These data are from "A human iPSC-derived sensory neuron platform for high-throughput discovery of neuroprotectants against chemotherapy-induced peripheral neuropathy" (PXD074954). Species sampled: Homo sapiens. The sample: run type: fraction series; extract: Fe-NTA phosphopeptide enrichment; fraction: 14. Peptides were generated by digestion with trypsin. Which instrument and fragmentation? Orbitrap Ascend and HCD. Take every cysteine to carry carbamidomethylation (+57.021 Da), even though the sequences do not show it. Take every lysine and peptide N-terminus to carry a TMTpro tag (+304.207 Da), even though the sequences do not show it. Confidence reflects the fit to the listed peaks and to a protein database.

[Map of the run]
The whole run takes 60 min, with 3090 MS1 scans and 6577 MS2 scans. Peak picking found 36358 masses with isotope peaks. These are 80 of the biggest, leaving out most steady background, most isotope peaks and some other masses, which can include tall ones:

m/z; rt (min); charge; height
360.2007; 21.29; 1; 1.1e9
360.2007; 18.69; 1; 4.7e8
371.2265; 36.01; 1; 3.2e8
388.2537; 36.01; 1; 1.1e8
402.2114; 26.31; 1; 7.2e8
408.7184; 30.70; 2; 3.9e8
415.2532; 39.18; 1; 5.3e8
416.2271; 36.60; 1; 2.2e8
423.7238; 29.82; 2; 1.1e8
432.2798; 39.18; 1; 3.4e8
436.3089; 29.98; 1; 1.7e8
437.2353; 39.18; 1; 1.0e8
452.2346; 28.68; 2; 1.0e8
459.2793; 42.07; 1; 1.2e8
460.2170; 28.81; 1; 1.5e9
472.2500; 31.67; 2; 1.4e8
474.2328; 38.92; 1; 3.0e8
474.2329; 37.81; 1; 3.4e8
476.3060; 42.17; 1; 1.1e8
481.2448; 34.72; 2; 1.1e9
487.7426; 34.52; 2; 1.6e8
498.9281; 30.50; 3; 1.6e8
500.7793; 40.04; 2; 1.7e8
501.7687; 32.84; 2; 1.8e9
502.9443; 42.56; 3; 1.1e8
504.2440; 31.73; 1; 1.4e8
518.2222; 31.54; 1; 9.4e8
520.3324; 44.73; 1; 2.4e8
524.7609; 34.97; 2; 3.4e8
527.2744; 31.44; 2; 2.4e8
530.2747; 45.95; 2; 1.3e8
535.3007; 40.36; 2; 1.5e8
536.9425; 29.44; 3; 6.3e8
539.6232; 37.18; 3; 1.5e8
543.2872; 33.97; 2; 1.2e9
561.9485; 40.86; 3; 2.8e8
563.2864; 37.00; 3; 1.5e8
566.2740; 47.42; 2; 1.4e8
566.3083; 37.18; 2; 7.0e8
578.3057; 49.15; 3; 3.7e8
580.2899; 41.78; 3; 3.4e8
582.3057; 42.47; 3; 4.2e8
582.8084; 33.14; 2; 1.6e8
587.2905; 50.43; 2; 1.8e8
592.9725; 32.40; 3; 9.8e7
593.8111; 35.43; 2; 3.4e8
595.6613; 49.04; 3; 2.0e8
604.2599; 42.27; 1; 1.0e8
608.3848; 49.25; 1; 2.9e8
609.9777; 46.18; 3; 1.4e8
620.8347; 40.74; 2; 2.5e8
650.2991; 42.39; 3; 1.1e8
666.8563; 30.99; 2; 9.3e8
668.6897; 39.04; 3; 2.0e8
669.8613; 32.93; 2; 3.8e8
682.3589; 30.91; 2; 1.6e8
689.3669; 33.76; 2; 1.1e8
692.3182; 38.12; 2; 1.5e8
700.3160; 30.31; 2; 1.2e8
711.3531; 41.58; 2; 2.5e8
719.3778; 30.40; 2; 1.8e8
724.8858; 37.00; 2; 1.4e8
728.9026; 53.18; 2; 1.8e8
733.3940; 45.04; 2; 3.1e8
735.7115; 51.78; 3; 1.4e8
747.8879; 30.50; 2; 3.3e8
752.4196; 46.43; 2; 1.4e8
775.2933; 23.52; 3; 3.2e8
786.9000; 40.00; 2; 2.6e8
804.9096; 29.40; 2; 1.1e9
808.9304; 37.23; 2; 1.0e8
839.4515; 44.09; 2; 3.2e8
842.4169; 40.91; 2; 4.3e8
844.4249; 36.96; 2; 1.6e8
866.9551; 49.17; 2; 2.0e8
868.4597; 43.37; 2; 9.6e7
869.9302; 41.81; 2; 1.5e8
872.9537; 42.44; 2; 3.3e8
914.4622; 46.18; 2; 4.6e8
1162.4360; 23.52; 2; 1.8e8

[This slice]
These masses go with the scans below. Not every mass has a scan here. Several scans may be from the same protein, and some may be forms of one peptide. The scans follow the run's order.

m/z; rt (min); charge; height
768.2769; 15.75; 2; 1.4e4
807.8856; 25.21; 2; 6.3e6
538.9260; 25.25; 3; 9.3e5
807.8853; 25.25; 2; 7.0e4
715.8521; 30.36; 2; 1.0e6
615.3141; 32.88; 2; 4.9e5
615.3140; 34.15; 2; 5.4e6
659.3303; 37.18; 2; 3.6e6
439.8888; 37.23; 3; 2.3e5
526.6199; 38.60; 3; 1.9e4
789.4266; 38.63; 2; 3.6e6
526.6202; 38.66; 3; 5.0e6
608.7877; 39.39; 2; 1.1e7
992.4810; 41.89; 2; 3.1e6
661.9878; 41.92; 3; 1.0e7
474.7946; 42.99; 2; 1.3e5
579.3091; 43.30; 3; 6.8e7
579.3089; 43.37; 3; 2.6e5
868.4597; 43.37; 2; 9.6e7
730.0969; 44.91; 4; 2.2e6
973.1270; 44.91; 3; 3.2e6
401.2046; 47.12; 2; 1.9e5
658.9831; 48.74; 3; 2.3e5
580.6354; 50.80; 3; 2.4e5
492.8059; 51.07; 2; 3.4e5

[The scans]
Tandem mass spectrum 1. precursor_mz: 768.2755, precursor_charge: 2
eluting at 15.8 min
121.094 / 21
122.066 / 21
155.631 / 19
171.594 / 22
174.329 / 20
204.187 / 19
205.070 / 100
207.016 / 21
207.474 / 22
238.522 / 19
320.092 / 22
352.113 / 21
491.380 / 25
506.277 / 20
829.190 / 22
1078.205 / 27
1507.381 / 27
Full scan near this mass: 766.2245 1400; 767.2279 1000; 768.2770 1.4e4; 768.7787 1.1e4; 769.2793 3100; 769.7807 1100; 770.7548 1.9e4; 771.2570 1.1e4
What each peak is: no ion series assigned
Best hit: none found

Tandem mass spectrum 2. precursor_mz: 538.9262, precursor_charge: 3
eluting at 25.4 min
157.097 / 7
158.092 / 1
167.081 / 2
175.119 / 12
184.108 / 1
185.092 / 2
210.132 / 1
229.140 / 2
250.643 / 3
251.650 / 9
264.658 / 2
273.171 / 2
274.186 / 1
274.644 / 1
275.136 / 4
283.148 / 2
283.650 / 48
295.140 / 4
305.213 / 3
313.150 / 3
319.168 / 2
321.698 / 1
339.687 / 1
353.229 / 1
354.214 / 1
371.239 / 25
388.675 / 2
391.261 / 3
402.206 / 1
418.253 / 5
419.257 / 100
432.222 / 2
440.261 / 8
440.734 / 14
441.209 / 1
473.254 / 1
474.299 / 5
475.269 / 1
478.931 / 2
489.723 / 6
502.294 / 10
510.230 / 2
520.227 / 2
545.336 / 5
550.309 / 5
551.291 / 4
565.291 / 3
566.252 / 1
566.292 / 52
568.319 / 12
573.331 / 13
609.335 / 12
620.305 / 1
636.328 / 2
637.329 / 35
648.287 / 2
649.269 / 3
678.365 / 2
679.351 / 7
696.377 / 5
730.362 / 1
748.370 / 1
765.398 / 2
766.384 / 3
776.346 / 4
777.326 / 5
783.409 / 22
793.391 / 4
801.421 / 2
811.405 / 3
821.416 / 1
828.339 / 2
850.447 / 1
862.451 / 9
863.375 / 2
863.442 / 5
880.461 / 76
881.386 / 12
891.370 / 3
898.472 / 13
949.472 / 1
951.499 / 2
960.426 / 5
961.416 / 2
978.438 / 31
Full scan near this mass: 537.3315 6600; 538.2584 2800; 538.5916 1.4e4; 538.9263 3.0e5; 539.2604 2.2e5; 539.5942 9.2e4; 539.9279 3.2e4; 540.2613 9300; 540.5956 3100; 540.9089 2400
What each peak is:
175.12 → y1+ +R
274.19 → y2+ +V
371.24 → y3+ +P
881.39 → y7+
978.44 → y8+ +P
489.72 → y8++
419.26 → b1+ +N
566.29 → b2+ +M[Oxidation]
637.33 → b3+ +A
821.42 → b5+ +PS
949.47 → b6+ +Q
158.09 → y1-NH3+
353.23 → y3-H2O+
354.21 → y3-NH3+
440.26 → y4-H3PO4+
520.23 → y4-H2O+
568.32 → y5-H3PO4+
648.29 → y5-H2O+
649.27 → y5-NH3+
696.38 → y6-H3PO4+
776.35 → y6-H2O+
777.33 → y6-NH3+
388.68 → y6-H2O++
783.41 → y7-H3PO4+
863.38 → y7-H2O+
880.46 → y8-H3PO4+
960.43 → y8-H2O+
961.42 → y8-NH3+
440.73 → y8-H3PO4++
951.50 → y9-H3PO4+
502.29 → b2-CH4SO+
573.33 → b3-CH4SO+
620.31 → b3-NH3+
391.26 → a1+
609.34 → a3+
157.10 → int PS-CO
167.08 → int PS-H2O
185.09 → int PS
295.14 → int PSQ-H2O
313.15 → int PSQ
441.21 → int PSQQ
305.21 → whole tag
Best hit: NM[Oxidation]APSQQS[Phospho]PVR, confident
From: Abl interactor 2 (ABI2, Q9NYB9)

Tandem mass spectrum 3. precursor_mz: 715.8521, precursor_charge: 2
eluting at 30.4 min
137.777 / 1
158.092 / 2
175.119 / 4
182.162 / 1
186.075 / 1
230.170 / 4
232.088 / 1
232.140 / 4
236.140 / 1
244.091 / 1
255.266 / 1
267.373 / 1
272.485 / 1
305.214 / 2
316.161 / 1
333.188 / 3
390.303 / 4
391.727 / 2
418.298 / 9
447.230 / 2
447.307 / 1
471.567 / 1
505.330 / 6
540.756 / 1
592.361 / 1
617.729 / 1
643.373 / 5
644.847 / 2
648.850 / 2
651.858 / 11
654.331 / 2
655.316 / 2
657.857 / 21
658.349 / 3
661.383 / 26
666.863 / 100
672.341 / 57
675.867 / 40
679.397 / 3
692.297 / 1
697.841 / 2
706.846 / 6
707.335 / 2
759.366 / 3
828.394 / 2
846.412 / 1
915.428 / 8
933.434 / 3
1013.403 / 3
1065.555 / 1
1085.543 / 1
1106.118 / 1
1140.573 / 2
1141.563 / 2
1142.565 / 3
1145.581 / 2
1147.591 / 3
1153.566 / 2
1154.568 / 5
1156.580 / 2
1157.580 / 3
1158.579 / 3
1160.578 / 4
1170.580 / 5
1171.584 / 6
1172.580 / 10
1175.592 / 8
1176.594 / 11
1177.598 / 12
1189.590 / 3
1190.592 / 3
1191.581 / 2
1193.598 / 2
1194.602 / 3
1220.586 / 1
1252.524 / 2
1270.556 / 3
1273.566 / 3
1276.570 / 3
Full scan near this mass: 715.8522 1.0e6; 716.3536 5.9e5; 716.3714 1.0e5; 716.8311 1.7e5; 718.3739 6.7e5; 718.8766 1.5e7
What each peak is:
175.12 → y1+ +R
232.14 → y2+ +G
333.19 → y3+ +T
447.23 → y4+ +N
672.34 → y6+ +PQ
1013.40 → y9+ +SSS[Phospho]
418.30 → b1+ +I
505.33 → b2+ +S
592.36 → b3+ +S
759.37 → b4+ +S[Phospho]
158.09 → y1-NH3+
316.16 → y3-NH3+
654.33 → y6-H2O+
655.32 → y6-NH3+
828.39 → y8-H3PO4+
915.43 → y9-H3PO4+
661.38 → b4-H3PO4+
390.30 → a1+
666.86 → parent-H3PO4++
706.85 → parent-H2O++
707.34 → parent-NH3++
305.21 → whole tag
Best hit: ISSS[Phospho]PQNTGR, confident
From: Ataxin-1 (ATXN1, P54253)

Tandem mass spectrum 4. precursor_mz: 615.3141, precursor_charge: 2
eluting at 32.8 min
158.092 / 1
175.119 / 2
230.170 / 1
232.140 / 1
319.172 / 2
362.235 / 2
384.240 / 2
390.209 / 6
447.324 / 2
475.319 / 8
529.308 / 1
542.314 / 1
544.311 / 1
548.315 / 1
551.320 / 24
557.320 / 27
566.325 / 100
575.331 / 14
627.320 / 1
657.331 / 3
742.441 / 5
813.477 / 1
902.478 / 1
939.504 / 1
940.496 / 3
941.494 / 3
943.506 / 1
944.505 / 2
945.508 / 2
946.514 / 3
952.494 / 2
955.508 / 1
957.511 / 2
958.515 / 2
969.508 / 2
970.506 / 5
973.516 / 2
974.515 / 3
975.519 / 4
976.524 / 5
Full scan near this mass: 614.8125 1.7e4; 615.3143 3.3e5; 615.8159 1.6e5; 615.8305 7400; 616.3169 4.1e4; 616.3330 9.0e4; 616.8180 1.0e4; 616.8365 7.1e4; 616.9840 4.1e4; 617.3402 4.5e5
What each peak is:
175.12 → y1+ +R
232.14 → y2+ +G
319.17 → y3+ +S
390.21 → y4+ +A
362.24 → b1+ +G
475.32 → b2+ +L
158.09 → y1-NH3+
657.33 → y7-H3PO4+
742.44 → b5-H3PO4+
813.48 → b6-H3PO4+
447.32 → a2+
566.33 → parent-H3PO4++
Best hit: GLPS[Phospho]TASGR, tentative / GLPST[Phospho]ASGR, tentative
From: Casein kinase I isoform delta (CSNK1D, P48730)

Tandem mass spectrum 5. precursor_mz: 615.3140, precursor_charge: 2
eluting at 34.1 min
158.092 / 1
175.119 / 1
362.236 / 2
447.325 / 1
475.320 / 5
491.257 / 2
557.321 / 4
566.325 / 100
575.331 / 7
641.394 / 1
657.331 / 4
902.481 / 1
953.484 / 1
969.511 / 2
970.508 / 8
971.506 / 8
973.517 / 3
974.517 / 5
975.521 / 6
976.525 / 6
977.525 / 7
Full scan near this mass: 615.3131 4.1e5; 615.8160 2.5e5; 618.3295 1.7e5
What each peak is:
175.12 → y1+ +R
491.26 → y5+
362.24 → b1+ +G
475.32 → b2+ +L
158.09 → y1-NH3+
657.33 → y7-H3PO4+
641.39 → b4-H3PO4+
447.33 → a2+
566.33 → parent-H3PO4++
Best hit: GLPS[Phospho]TASGR, fairly confident
From: Casein kinase I isoform delta (CSNK1D, P48730)

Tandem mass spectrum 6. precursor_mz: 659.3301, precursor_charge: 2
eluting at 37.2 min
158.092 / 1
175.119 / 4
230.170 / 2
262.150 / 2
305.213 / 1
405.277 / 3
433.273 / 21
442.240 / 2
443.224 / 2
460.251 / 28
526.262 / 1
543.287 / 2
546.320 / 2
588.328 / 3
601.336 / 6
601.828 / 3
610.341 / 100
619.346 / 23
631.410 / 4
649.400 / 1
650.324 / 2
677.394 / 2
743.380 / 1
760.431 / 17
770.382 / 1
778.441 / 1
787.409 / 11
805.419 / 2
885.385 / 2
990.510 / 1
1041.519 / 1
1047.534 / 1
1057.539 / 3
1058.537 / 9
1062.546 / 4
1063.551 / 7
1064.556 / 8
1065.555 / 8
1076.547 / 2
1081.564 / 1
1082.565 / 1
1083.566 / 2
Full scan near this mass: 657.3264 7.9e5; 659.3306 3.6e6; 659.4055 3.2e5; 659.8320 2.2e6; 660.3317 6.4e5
What each peak is:
175.12 → y1+ +R
262.15 → y2+ +S
460.25 → y4+ +PT
885.39 → y7+ +PFT[Phospho]
433.27 → b1+ +Q
677.39 → b3+ +PF
158.09 → y1-NH3+
442.24 → y4-H2O+
443.22 → y4-NH3+
543.29 → y5-H3PO4+
787.41 → y7-H3PO4+
760.43 → b4-H3PO4+
405.28 → a1+
649.40 → a3+
610.34 → parent-H3PO4++
650.32 → parent-H2O++
305.21 → whole tag
Best hit: QPFT[Phospho]PTSR, confident
From: Nuclear pore complex protein Nup107 (NUP107, P57740)

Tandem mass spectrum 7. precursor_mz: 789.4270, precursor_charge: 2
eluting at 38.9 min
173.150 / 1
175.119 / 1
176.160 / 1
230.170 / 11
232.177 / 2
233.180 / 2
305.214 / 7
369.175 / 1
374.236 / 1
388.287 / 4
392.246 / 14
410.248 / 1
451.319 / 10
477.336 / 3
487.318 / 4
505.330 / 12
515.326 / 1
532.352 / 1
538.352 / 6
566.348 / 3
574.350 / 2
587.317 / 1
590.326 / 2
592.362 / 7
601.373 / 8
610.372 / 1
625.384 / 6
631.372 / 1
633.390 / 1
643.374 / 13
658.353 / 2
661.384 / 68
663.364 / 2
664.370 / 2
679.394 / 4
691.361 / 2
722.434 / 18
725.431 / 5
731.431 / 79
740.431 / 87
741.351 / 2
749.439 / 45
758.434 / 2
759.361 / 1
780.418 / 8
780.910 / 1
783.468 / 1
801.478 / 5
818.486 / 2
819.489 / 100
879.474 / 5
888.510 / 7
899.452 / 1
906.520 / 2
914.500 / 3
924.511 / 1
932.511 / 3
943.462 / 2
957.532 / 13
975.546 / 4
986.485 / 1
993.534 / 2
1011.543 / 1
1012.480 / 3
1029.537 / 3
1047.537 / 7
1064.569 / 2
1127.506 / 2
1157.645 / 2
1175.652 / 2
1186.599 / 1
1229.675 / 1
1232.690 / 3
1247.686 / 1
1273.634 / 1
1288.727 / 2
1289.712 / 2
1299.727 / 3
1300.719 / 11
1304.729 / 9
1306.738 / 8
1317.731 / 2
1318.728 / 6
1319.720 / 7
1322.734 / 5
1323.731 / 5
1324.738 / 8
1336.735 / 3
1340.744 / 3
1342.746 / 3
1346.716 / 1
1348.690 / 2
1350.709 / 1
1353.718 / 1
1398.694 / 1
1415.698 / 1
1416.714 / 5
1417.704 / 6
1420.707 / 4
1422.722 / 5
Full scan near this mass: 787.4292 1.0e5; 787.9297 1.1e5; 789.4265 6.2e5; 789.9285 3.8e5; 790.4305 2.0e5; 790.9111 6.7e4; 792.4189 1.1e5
What each peak is:
451.32 → y1+ +K
538.35 → y2+ +S
625.38 → y3+ +S
722.43 → y4+ +P
819.49 → y5+ +P
410.25 → y5++
986.49 → y6+ +S[Phospho]
1186.60 → y8+ +LS
392.25 → b1+ +S
505.33 → b2+ +L
592.36 → b3+ +S
759.36 → b4+ +S[Phospho]
801.48 → y5-H2O+
888.51 → y6-H3PO4+
975.55 → y7-H3PO4+
487.32 → b2-H2O+
574.35 → b3-H2O+
661.38 → b4-H3PO4+
741.35 → b4-H2O+
758.43 → b5-H3PO4+
477.34 → a2+
740.43 → parent-H3PO4++
780.42 → parent-H2O++
780.91 → parent-NH3++
369.18 → int PPSS
305.21 → whole tag
Best hit: SLSS[Phospho]PPSSK, confident
From: Nuclear factor 1 B-type (NFIB, O00712)

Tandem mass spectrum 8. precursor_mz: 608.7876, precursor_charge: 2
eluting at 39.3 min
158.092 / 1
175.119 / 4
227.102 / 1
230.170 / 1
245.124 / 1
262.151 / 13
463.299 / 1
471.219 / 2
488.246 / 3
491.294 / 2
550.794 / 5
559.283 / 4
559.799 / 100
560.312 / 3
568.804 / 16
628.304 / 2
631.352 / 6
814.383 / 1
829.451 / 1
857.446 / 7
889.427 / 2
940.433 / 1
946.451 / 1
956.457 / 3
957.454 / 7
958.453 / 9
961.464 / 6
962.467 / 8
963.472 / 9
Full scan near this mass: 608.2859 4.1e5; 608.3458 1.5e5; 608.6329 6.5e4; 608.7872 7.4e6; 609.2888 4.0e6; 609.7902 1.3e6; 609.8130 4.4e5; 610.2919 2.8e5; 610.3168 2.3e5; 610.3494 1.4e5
What each peak is:
175.12 → y1+ +R
262.15 → y2+ +S
488.25 → y4+ +PE
559.28 → y5+ +A
491.29 → b1+ +W
158.09 → y1-NH3+
245.12 → y2-NH3+
471.22 → y4-NH3+
628.30 → y6-H3PO4+
560.31 → b2-H3PO4+
631.35 → b3-H3PO4+
857.45 → b5-H3PO4+
463.30 → a1+
559.80 → parent-H3PO4++
227.10 → int PE
Best hit: WS[Phospho]APESR, confident
From: Ataxin-1 (ATXN1, P54253)

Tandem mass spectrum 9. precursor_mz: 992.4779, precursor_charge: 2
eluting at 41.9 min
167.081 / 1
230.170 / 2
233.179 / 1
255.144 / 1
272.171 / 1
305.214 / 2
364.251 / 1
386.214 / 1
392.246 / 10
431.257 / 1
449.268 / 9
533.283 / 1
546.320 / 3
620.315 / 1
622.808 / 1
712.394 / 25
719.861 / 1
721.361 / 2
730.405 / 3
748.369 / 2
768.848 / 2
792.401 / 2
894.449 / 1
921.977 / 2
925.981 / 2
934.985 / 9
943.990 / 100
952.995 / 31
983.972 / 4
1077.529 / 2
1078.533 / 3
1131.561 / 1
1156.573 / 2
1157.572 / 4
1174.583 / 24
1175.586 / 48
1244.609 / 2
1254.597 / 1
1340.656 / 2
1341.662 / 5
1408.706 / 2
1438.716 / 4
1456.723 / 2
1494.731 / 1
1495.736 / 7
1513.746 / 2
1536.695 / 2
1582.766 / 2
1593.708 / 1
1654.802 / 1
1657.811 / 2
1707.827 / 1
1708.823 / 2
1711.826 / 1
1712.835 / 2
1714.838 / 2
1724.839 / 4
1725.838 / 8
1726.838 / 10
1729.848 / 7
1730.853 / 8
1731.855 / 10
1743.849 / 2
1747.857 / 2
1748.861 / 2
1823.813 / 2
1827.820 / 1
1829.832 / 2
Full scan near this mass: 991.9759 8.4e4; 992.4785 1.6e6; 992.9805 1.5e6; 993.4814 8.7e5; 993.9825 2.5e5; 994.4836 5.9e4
What each peak is:
272.17 → y2+ +PR
386.21 → y4+ +GG
533.28 → y5+ +F
620.32 → y6+ +S
721.36 → y7+ +T
792.40 → y8+ +A
1077.53 → y11+ +PST
1174.58 → y12+ +P
392.25 → b1+ +S
449.27 → b2+ +G
546.32 → b3+ +P
255.14 → y2-NH3+
1156.57 → y12-H2O+
1340.66 → y14-H3PO4+
1494.73 → y16-H3PO4+
431.26 → b2-H2O+
712.39 → b5-H3PO4+
364.25 → a1+
983.97 → parent-NH3++
305.21 → whole tag
Best hit: SGPPS[Phospho]PPSTATSFGGPR, confident
From: Helicase SRCAP (SRCAP, Q6ZRS2)

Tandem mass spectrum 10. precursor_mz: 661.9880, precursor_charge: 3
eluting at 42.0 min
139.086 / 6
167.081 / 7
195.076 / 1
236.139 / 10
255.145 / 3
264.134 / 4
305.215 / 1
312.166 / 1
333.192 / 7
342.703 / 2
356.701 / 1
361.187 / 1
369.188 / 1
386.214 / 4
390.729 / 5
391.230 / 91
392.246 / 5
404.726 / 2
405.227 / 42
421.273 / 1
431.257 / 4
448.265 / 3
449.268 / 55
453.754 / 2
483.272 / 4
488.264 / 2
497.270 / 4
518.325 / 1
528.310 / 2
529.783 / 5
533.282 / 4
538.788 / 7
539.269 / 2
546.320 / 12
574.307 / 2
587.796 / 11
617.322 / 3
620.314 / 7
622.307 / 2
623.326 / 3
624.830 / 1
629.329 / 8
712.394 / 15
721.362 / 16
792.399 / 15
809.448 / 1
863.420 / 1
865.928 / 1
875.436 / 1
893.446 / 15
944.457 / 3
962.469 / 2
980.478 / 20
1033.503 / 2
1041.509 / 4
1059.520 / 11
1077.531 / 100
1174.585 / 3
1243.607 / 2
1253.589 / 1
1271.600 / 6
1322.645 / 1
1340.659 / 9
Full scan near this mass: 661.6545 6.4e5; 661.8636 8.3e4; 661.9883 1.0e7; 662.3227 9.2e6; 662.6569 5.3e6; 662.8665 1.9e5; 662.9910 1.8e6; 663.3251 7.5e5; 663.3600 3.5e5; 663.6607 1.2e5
The same neutral mass as scan 9, at another charge and at about the same time. Recurring here: that scan's b3+, y4+, y5+, y6+, y7+, y8+, y11+ and y12+.
What each peak is:
386.21 → y4+
533.28 → y5+ +F
620.31 → y6+ +S
721.36 → y7+ +T
361.19 → y7++
792.40 → y8+ +A
893.45 → y9+ +T
980.48 → y10+ +S
1077.53 → y11+ +P
539.27 → y11++
1174.59 → y12+ +P
587.80 → y12++
392.25 → b1+ +S
449.27 → b2+ +G
546.32 → b3+ +P
255.15 → y2-NH3+
312.17 → y3-NH3+
369.19 → y4-NH3+
875.44 → y9-H2O+
962.47 → y10-H2O+
1059.52 → y11-H2O+
1243.61 → y13-H3PO4+
622.31 → y13-H3PO4++
1340.66 → y14-H3PO4+
431.26 → b2-H2O+
528.31 → b3-H2O+
712.39 → b5-H3PO4+
809.45 → b6-H3PO4+
421.27 → a2+
518.33 → a3+
629.33 → parent-H3PO4+++
305.22 → whole tag
Best hit: SGPPS[Phospho]PPSTATSFGGPR, confident
From: Helicase SRCAP (SRCAP, Q6ZRS2)

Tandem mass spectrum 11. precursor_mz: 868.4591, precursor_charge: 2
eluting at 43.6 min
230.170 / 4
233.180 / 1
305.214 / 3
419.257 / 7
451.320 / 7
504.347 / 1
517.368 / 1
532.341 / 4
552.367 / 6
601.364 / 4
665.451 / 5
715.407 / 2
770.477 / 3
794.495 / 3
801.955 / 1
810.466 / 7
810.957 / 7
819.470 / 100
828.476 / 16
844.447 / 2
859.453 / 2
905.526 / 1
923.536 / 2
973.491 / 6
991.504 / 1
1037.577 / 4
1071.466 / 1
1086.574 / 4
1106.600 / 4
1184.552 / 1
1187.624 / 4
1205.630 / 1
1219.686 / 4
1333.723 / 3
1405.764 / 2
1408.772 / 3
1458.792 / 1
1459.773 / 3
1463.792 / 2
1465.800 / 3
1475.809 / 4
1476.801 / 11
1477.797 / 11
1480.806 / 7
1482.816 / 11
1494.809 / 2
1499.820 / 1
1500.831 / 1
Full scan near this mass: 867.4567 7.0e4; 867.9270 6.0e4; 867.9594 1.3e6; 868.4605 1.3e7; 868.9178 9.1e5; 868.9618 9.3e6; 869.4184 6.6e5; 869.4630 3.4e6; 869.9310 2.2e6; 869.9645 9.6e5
What each peak is:
451.32 → y1+ +K
552.37 → y2+ +T
665.45 → y3+ +L
794.50 → y4+ +E
923.54 → y5+ +E
1037.58 → y6+ +N
419.26 → b1+ +N
532.34 → b2+ +L
1071.47 → b6+
1184.55 → b7+ +L
905.53 → y5-H2O+
1106.60 → y7-H3PO4+
1219.69 → y8-H3PO4+
601.36 → b3-H3PO4+
715.41 → b4-H3PO4+
844.45 → b5-H3PO4+
973.49 → b6-H3PO4+
1086.57 → b7-H3PO4+
1187.62 → b8-H3PO4+
504.35 → a2+
819.47 → parent-H3PO4++
859.45 → parent-H2O++
305.21 → whole tag
Best hit: NLS[Phospho]NEELTK, confident
From: F-BAR domain only protein 2 (FCHO2, Q0JRZ9)

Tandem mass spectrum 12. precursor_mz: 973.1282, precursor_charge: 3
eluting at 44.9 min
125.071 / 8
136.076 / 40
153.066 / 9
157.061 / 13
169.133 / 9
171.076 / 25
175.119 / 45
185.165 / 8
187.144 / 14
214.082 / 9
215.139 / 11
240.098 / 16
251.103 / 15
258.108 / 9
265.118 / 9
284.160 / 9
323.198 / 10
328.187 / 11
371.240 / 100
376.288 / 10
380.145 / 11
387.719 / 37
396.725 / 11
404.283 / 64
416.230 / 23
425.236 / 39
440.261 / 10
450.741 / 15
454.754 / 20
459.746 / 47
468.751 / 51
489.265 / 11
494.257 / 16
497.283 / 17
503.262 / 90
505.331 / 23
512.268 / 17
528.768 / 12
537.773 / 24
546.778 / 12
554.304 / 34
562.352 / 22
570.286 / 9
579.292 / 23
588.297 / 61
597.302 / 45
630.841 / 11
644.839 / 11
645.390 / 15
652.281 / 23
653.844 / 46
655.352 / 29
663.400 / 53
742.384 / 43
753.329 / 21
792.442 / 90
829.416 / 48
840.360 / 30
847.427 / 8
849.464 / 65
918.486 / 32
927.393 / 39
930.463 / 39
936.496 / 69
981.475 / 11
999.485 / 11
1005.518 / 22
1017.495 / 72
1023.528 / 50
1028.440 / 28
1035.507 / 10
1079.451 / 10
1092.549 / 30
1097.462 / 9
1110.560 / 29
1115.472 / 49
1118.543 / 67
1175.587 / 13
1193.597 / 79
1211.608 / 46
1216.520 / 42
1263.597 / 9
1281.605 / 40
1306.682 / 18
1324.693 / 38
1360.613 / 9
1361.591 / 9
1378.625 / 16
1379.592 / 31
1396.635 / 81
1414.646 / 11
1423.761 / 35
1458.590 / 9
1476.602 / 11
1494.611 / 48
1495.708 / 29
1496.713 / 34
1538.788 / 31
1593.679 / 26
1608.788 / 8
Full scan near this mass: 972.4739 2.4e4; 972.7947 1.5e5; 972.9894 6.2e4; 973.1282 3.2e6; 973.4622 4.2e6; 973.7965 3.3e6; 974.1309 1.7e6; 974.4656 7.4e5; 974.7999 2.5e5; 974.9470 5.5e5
What each peak is:
175.12 → y1+ +R
371.24 → y3+ +PV
652.28 → y6+ +GGS[Phospho]
753.33 → y7+ +T
840.36 → y8+ +S
927.39 → y9+ +S
1028.44 → y10+ +T
1115.47 → y11+ +S
1216.52 → y12+ +T
1379.59 → y13+ +Y
1494.61 → y14+ +D
1593.68 → y15+ +V
404.28 → b1+ +V
505.33 → b2+ +T
562.35 → b3+ +G
663.40 → b4+ +T
792.44 → b5+ +E
849.46 → b6+ +G
936.50 → b7+ +S
1023.53 → b8+ +S
1110.56 → b9+ +S
1211.61 → b10+ +T
1324.69 → b11+ +L
1423.76 → b12+ +V
1538.79 → b13+ +D
440.26 → y4-H3PO4+
497.28 → y5-H3PO4+
554.30 → y6-H3PO4+
655.35 → y7-H3PO4+
742.38 → y8-H3PO4+
829.42 → y9-H3PO4+
930.46 → y10-H3PO4+
1017.50 → y11-H3PO4+
1097.46 → y11-H2O+
1118.54 → y12-H3PO4+
1281.61 → y13-H3PO4+
1396.64 → y14-H3PO4+
1476.60 → y14-H2O+
1495.71 → y15-H3PO4+
1608.79 → y16-H3PO4+
645.39 → b4-H2O+
918.49 → b7-H2O+
1005.52 → b8-H2O+
1092.55 → b9-H2O+
1193.60 → b10-H2O+
1306.68 → b11-H2O+
376.29 → a1+
187.14 → int TL-CO
215.14 → int TL
265.12 → int YT
328.19 → int LVD
380.15 → int DYT
136.08 → Imm-Y
1496.71 → y15-H3PO4+ isotope
Best hit: VTGTEGSSSTLVDYTSTSSTGGS[Phospho]PVR, confident
From: E3 ubiquitin-protein ligase RBBP6 (RBBP6, Q7Z6E9)

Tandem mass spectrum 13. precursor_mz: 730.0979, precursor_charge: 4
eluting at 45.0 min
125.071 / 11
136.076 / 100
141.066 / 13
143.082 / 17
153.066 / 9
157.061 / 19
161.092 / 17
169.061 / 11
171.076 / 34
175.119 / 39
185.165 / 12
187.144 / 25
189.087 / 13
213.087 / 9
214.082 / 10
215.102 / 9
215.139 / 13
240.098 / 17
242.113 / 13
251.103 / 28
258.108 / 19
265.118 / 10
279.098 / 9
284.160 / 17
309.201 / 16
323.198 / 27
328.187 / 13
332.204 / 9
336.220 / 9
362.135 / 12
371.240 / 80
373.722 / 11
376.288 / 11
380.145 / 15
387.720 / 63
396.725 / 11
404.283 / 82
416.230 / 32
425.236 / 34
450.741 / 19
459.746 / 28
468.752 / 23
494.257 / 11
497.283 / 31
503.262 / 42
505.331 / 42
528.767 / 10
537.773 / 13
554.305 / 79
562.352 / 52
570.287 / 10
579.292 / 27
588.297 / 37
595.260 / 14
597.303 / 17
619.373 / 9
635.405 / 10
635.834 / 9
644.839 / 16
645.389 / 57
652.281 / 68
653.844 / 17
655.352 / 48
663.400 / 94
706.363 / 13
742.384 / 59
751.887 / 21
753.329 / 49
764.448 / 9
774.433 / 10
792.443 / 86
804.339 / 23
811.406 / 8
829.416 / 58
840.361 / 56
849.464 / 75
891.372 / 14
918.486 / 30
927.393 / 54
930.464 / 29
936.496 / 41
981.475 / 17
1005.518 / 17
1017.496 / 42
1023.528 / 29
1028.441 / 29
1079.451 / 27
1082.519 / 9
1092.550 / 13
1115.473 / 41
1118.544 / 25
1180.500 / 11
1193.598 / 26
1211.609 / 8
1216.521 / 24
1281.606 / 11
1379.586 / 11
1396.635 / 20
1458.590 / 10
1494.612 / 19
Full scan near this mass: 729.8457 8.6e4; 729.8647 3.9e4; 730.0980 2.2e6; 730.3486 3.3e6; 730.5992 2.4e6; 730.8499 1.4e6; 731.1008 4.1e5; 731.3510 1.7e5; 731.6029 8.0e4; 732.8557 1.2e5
Same neutral mass as scan 12, in a different charge state and at about the same time. The peaks in common include scan 12's y7+, y8+, y9+, y10+, y11+, y12+, y13+ and y14+.
What each peak is:
175.12 → y1+ +R
371.24 → y3+ +PV
595.26 → y5+ +GS[Phospho]
652.28 → y6+ +G
753.33 → y7+ +T
840.36 → y8+ +S
927.39 → y9+ +S
1028.44 → y10+ +T
1115.47 → y11+ +S
1216.52 → y12+ +T
1379.59 → y13+ +Y
1494.61 → y14+ +D
404.28 → b1+ +V
505.33 → b2+ +T
562.35 → b3+ +G
663.40 → b4+ +T
792.44 → b5+ +E
849.46 → b6+ +G
936.50 → b7+ +S
1023.53 → b8+ +S
1211.61 → b10+ +ST
497.28 → y5-H3PO4+
554.31 → y6-H3PO4+
655.35 → y7-H3PO4+
742.38 → y8-H3PO4+
829.42 → y9-H3PO4+
930.46 → y10-H3PO4+
1017.50 → y11-H3PO4+
1118.54 → y12-H3PO4+
1281.61 → y13-H3PO4+
1396.64 → y14-H3PO4+
645.39 → b4-H2O+
774.43 → b5-H2O+
918.49 → b7-H2O+
1005.52 → b8-H2O+
1092.55 → b9-H2O+
1193.60 → b10-H2O+
376.29 → a1+
635.41 → a4+
764.45 → a5+
161.09 → int ST-CO
171.08 → int ST-H2O
187.14 → int TL-CO
189.09 → int ST
215.10 → int VD
215.14 → int TL
251.10 → int DY-CO
265.12 → int YT
279.10 → int DY
328.19 → int LVD
362.14 → int DYT-H2O
380.15 → int DYT
136.08 → Imm-Y
Best hit: VTGTEGSSSTLVDYTSTSSTGGS[Phospho]PVR, confident
From: E3 ubiquitin-protein ligase RBBP6 (RBBP6, Q7Z6E9)

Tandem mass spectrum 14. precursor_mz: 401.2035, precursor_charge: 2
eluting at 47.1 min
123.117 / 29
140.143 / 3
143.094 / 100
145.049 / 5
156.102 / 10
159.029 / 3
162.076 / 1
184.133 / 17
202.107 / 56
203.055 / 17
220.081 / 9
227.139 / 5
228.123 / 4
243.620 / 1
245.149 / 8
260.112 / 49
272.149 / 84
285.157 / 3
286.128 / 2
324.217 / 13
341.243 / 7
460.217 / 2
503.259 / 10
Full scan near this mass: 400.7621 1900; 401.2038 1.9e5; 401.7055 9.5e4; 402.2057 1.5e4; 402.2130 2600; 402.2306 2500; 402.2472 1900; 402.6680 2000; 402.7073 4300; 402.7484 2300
What each peak is: no ion series assigned
Best hit: no confident match

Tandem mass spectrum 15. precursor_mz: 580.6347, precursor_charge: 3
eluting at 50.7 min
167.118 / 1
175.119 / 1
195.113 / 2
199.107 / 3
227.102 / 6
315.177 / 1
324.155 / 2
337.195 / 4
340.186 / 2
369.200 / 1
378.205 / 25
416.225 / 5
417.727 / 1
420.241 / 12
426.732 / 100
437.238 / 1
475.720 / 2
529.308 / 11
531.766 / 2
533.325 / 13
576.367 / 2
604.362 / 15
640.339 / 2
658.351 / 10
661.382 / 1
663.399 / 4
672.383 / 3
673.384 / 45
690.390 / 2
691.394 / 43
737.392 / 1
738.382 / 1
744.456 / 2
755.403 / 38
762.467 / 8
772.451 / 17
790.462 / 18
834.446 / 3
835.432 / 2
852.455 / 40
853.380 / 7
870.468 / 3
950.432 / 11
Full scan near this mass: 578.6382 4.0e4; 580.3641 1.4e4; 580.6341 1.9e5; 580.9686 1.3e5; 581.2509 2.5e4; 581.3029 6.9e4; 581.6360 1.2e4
What each peak is:
175.12 → y1+ +R
853.38 → y7+
950.43 → y8+ +P
475.72 → y8++
420.24 → b1+ +D
533.33 → b2+ +L
604.36 → b3+ +A
691.39 → b4+ +S
790.46 → b5+ +V
315.18 → y3-H3PO4+
416.23 → y4-H3PO4+
529.31 → y5-H3PO4+
658.35 → y6-H3PO4+
755.40 → y7-H3PO4+
378.21 → y7-H3PO4++
852.46 → y8-H3PO4+
426.73 → y8-H3PO4++
673.38 → b4-H2O+
772.45 → b5-H2O+
576.37 → a3+
663.40 → a4+
762.47 → a5+
167.12 → int PP-CO
195.11 → int PP
199.11 → int PE-CO
227.10 → int PE
324.16 → int PPE
340.19 → int PEL
437.24 → int PPEL
Best hit: DLASVPPELTAS[Phospho]R, leaning / DLASVPPELT[Phospho]ASR, doubtful
From: Segment polarity protein dishevelled homolog DVL-3 (DVL3, Q92997)

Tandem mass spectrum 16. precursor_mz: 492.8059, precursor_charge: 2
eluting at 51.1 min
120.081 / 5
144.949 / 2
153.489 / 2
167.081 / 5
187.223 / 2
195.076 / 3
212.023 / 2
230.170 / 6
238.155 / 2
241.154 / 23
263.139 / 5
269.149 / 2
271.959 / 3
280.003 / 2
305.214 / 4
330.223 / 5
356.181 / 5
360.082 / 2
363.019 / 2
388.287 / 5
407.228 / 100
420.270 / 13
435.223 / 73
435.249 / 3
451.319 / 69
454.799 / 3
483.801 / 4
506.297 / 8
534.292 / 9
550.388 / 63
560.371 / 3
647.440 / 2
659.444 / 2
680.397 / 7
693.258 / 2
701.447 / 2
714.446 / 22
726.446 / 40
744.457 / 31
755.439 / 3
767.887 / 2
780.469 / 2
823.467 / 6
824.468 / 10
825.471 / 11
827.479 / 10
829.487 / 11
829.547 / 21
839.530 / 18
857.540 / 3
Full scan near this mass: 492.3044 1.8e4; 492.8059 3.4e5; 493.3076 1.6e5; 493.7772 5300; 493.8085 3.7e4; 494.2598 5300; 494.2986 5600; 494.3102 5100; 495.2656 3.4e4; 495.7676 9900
What each peak is: no ion series assigned
Best hit: unknown

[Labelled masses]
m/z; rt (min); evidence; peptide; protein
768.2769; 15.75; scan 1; unknown; -
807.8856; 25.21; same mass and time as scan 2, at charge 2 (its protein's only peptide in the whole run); NM[Oxidation]APSQQS[Phospho]PVR; ABI2 (rests on one peptide)
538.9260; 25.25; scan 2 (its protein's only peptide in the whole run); NM[Oxidation]APSQQS[Phospho]PVR; ABI2 (rests on one peptide)
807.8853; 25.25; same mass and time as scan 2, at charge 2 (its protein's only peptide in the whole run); NM[Oxidation]APSQQS[Phospho]PVR; ABI2 (rests on one peptide)
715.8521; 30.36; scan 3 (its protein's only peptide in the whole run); ISSS[Phospho]PQNTGR; ATXN1 (rests on one peptide)
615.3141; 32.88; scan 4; GLPS[Phospho]TASGR (site uncertain); CSNK1D
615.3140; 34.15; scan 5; GLPS[Phospho]TASGR; CSNK1D
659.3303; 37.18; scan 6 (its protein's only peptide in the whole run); QPFT[Phospho]PTSR; NUP107 (rests on one peptide)
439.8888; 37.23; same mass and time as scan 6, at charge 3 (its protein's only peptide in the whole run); QPFT[Phospho]PTSR; NUP107 (rests on one peptide)
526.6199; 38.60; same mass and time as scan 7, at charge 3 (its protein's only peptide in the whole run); SLSS[Phospho]PPSSK; NFIB (rests on one peptide)
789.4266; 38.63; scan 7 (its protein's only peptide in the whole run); SLSS[Phospho]PPSSK; NFIB (rests on one peptide)
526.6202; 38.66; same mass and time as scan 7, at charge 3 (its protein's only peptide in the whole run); SLSS[Phospho]PPSSK; NFIB (rests on one peptide)
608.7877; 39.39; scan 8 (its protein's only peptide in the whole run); WS[Phospho]APESR; ATXN1 (rests on one peptide)
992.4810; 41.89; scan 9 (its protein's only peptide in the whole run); SGPPS[Phospho]PPSTATSFGGPR; SRCAP (rests on one peptide)
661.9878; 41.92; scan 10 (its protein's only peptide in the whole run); SGPPS[Phospho]PPSTATSFGGPR; SRCAP (rests on one peptide)
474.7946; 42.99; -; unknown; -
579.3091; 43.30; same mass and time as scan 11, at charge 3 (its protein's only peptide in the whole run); NLS[Phospho]NEELTK; FCHO2 (rests on one peptide)
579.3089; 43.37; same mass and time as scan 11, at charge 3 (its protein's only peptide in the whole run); NLS[Phospho]NEELTK; FCHO2 (rests on one peptide)
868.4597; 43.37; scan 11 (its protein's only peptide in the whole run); NLS[Phospho]NEELTK; FCHO2 (rests on one peptide)
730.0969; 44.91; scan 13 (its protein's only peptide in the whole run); VTGTEGSSSTLVDYTSTSSTGGS[Phospho]PVR; RBBP6 (rests on one peptide)
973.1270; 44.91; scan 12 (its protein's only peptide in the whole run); VTGTEGSSSTLVDYTSTSSTGGS[Phospho]PVR; RBBP6 (rests on one peptide)
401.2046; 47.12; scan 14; unknown; -
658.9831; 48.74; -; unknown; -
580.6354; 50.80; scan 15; DLASVPPELTAS[Phospho]R (site uncertain); DVL3
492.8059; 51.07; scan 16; unknown; -

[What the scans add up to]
- Scans 3 and 8: 2 peptides of Ataxin-1 (ATXN1, P54253). These scans cover residues 250-259 and 774-780 of its 815 residues.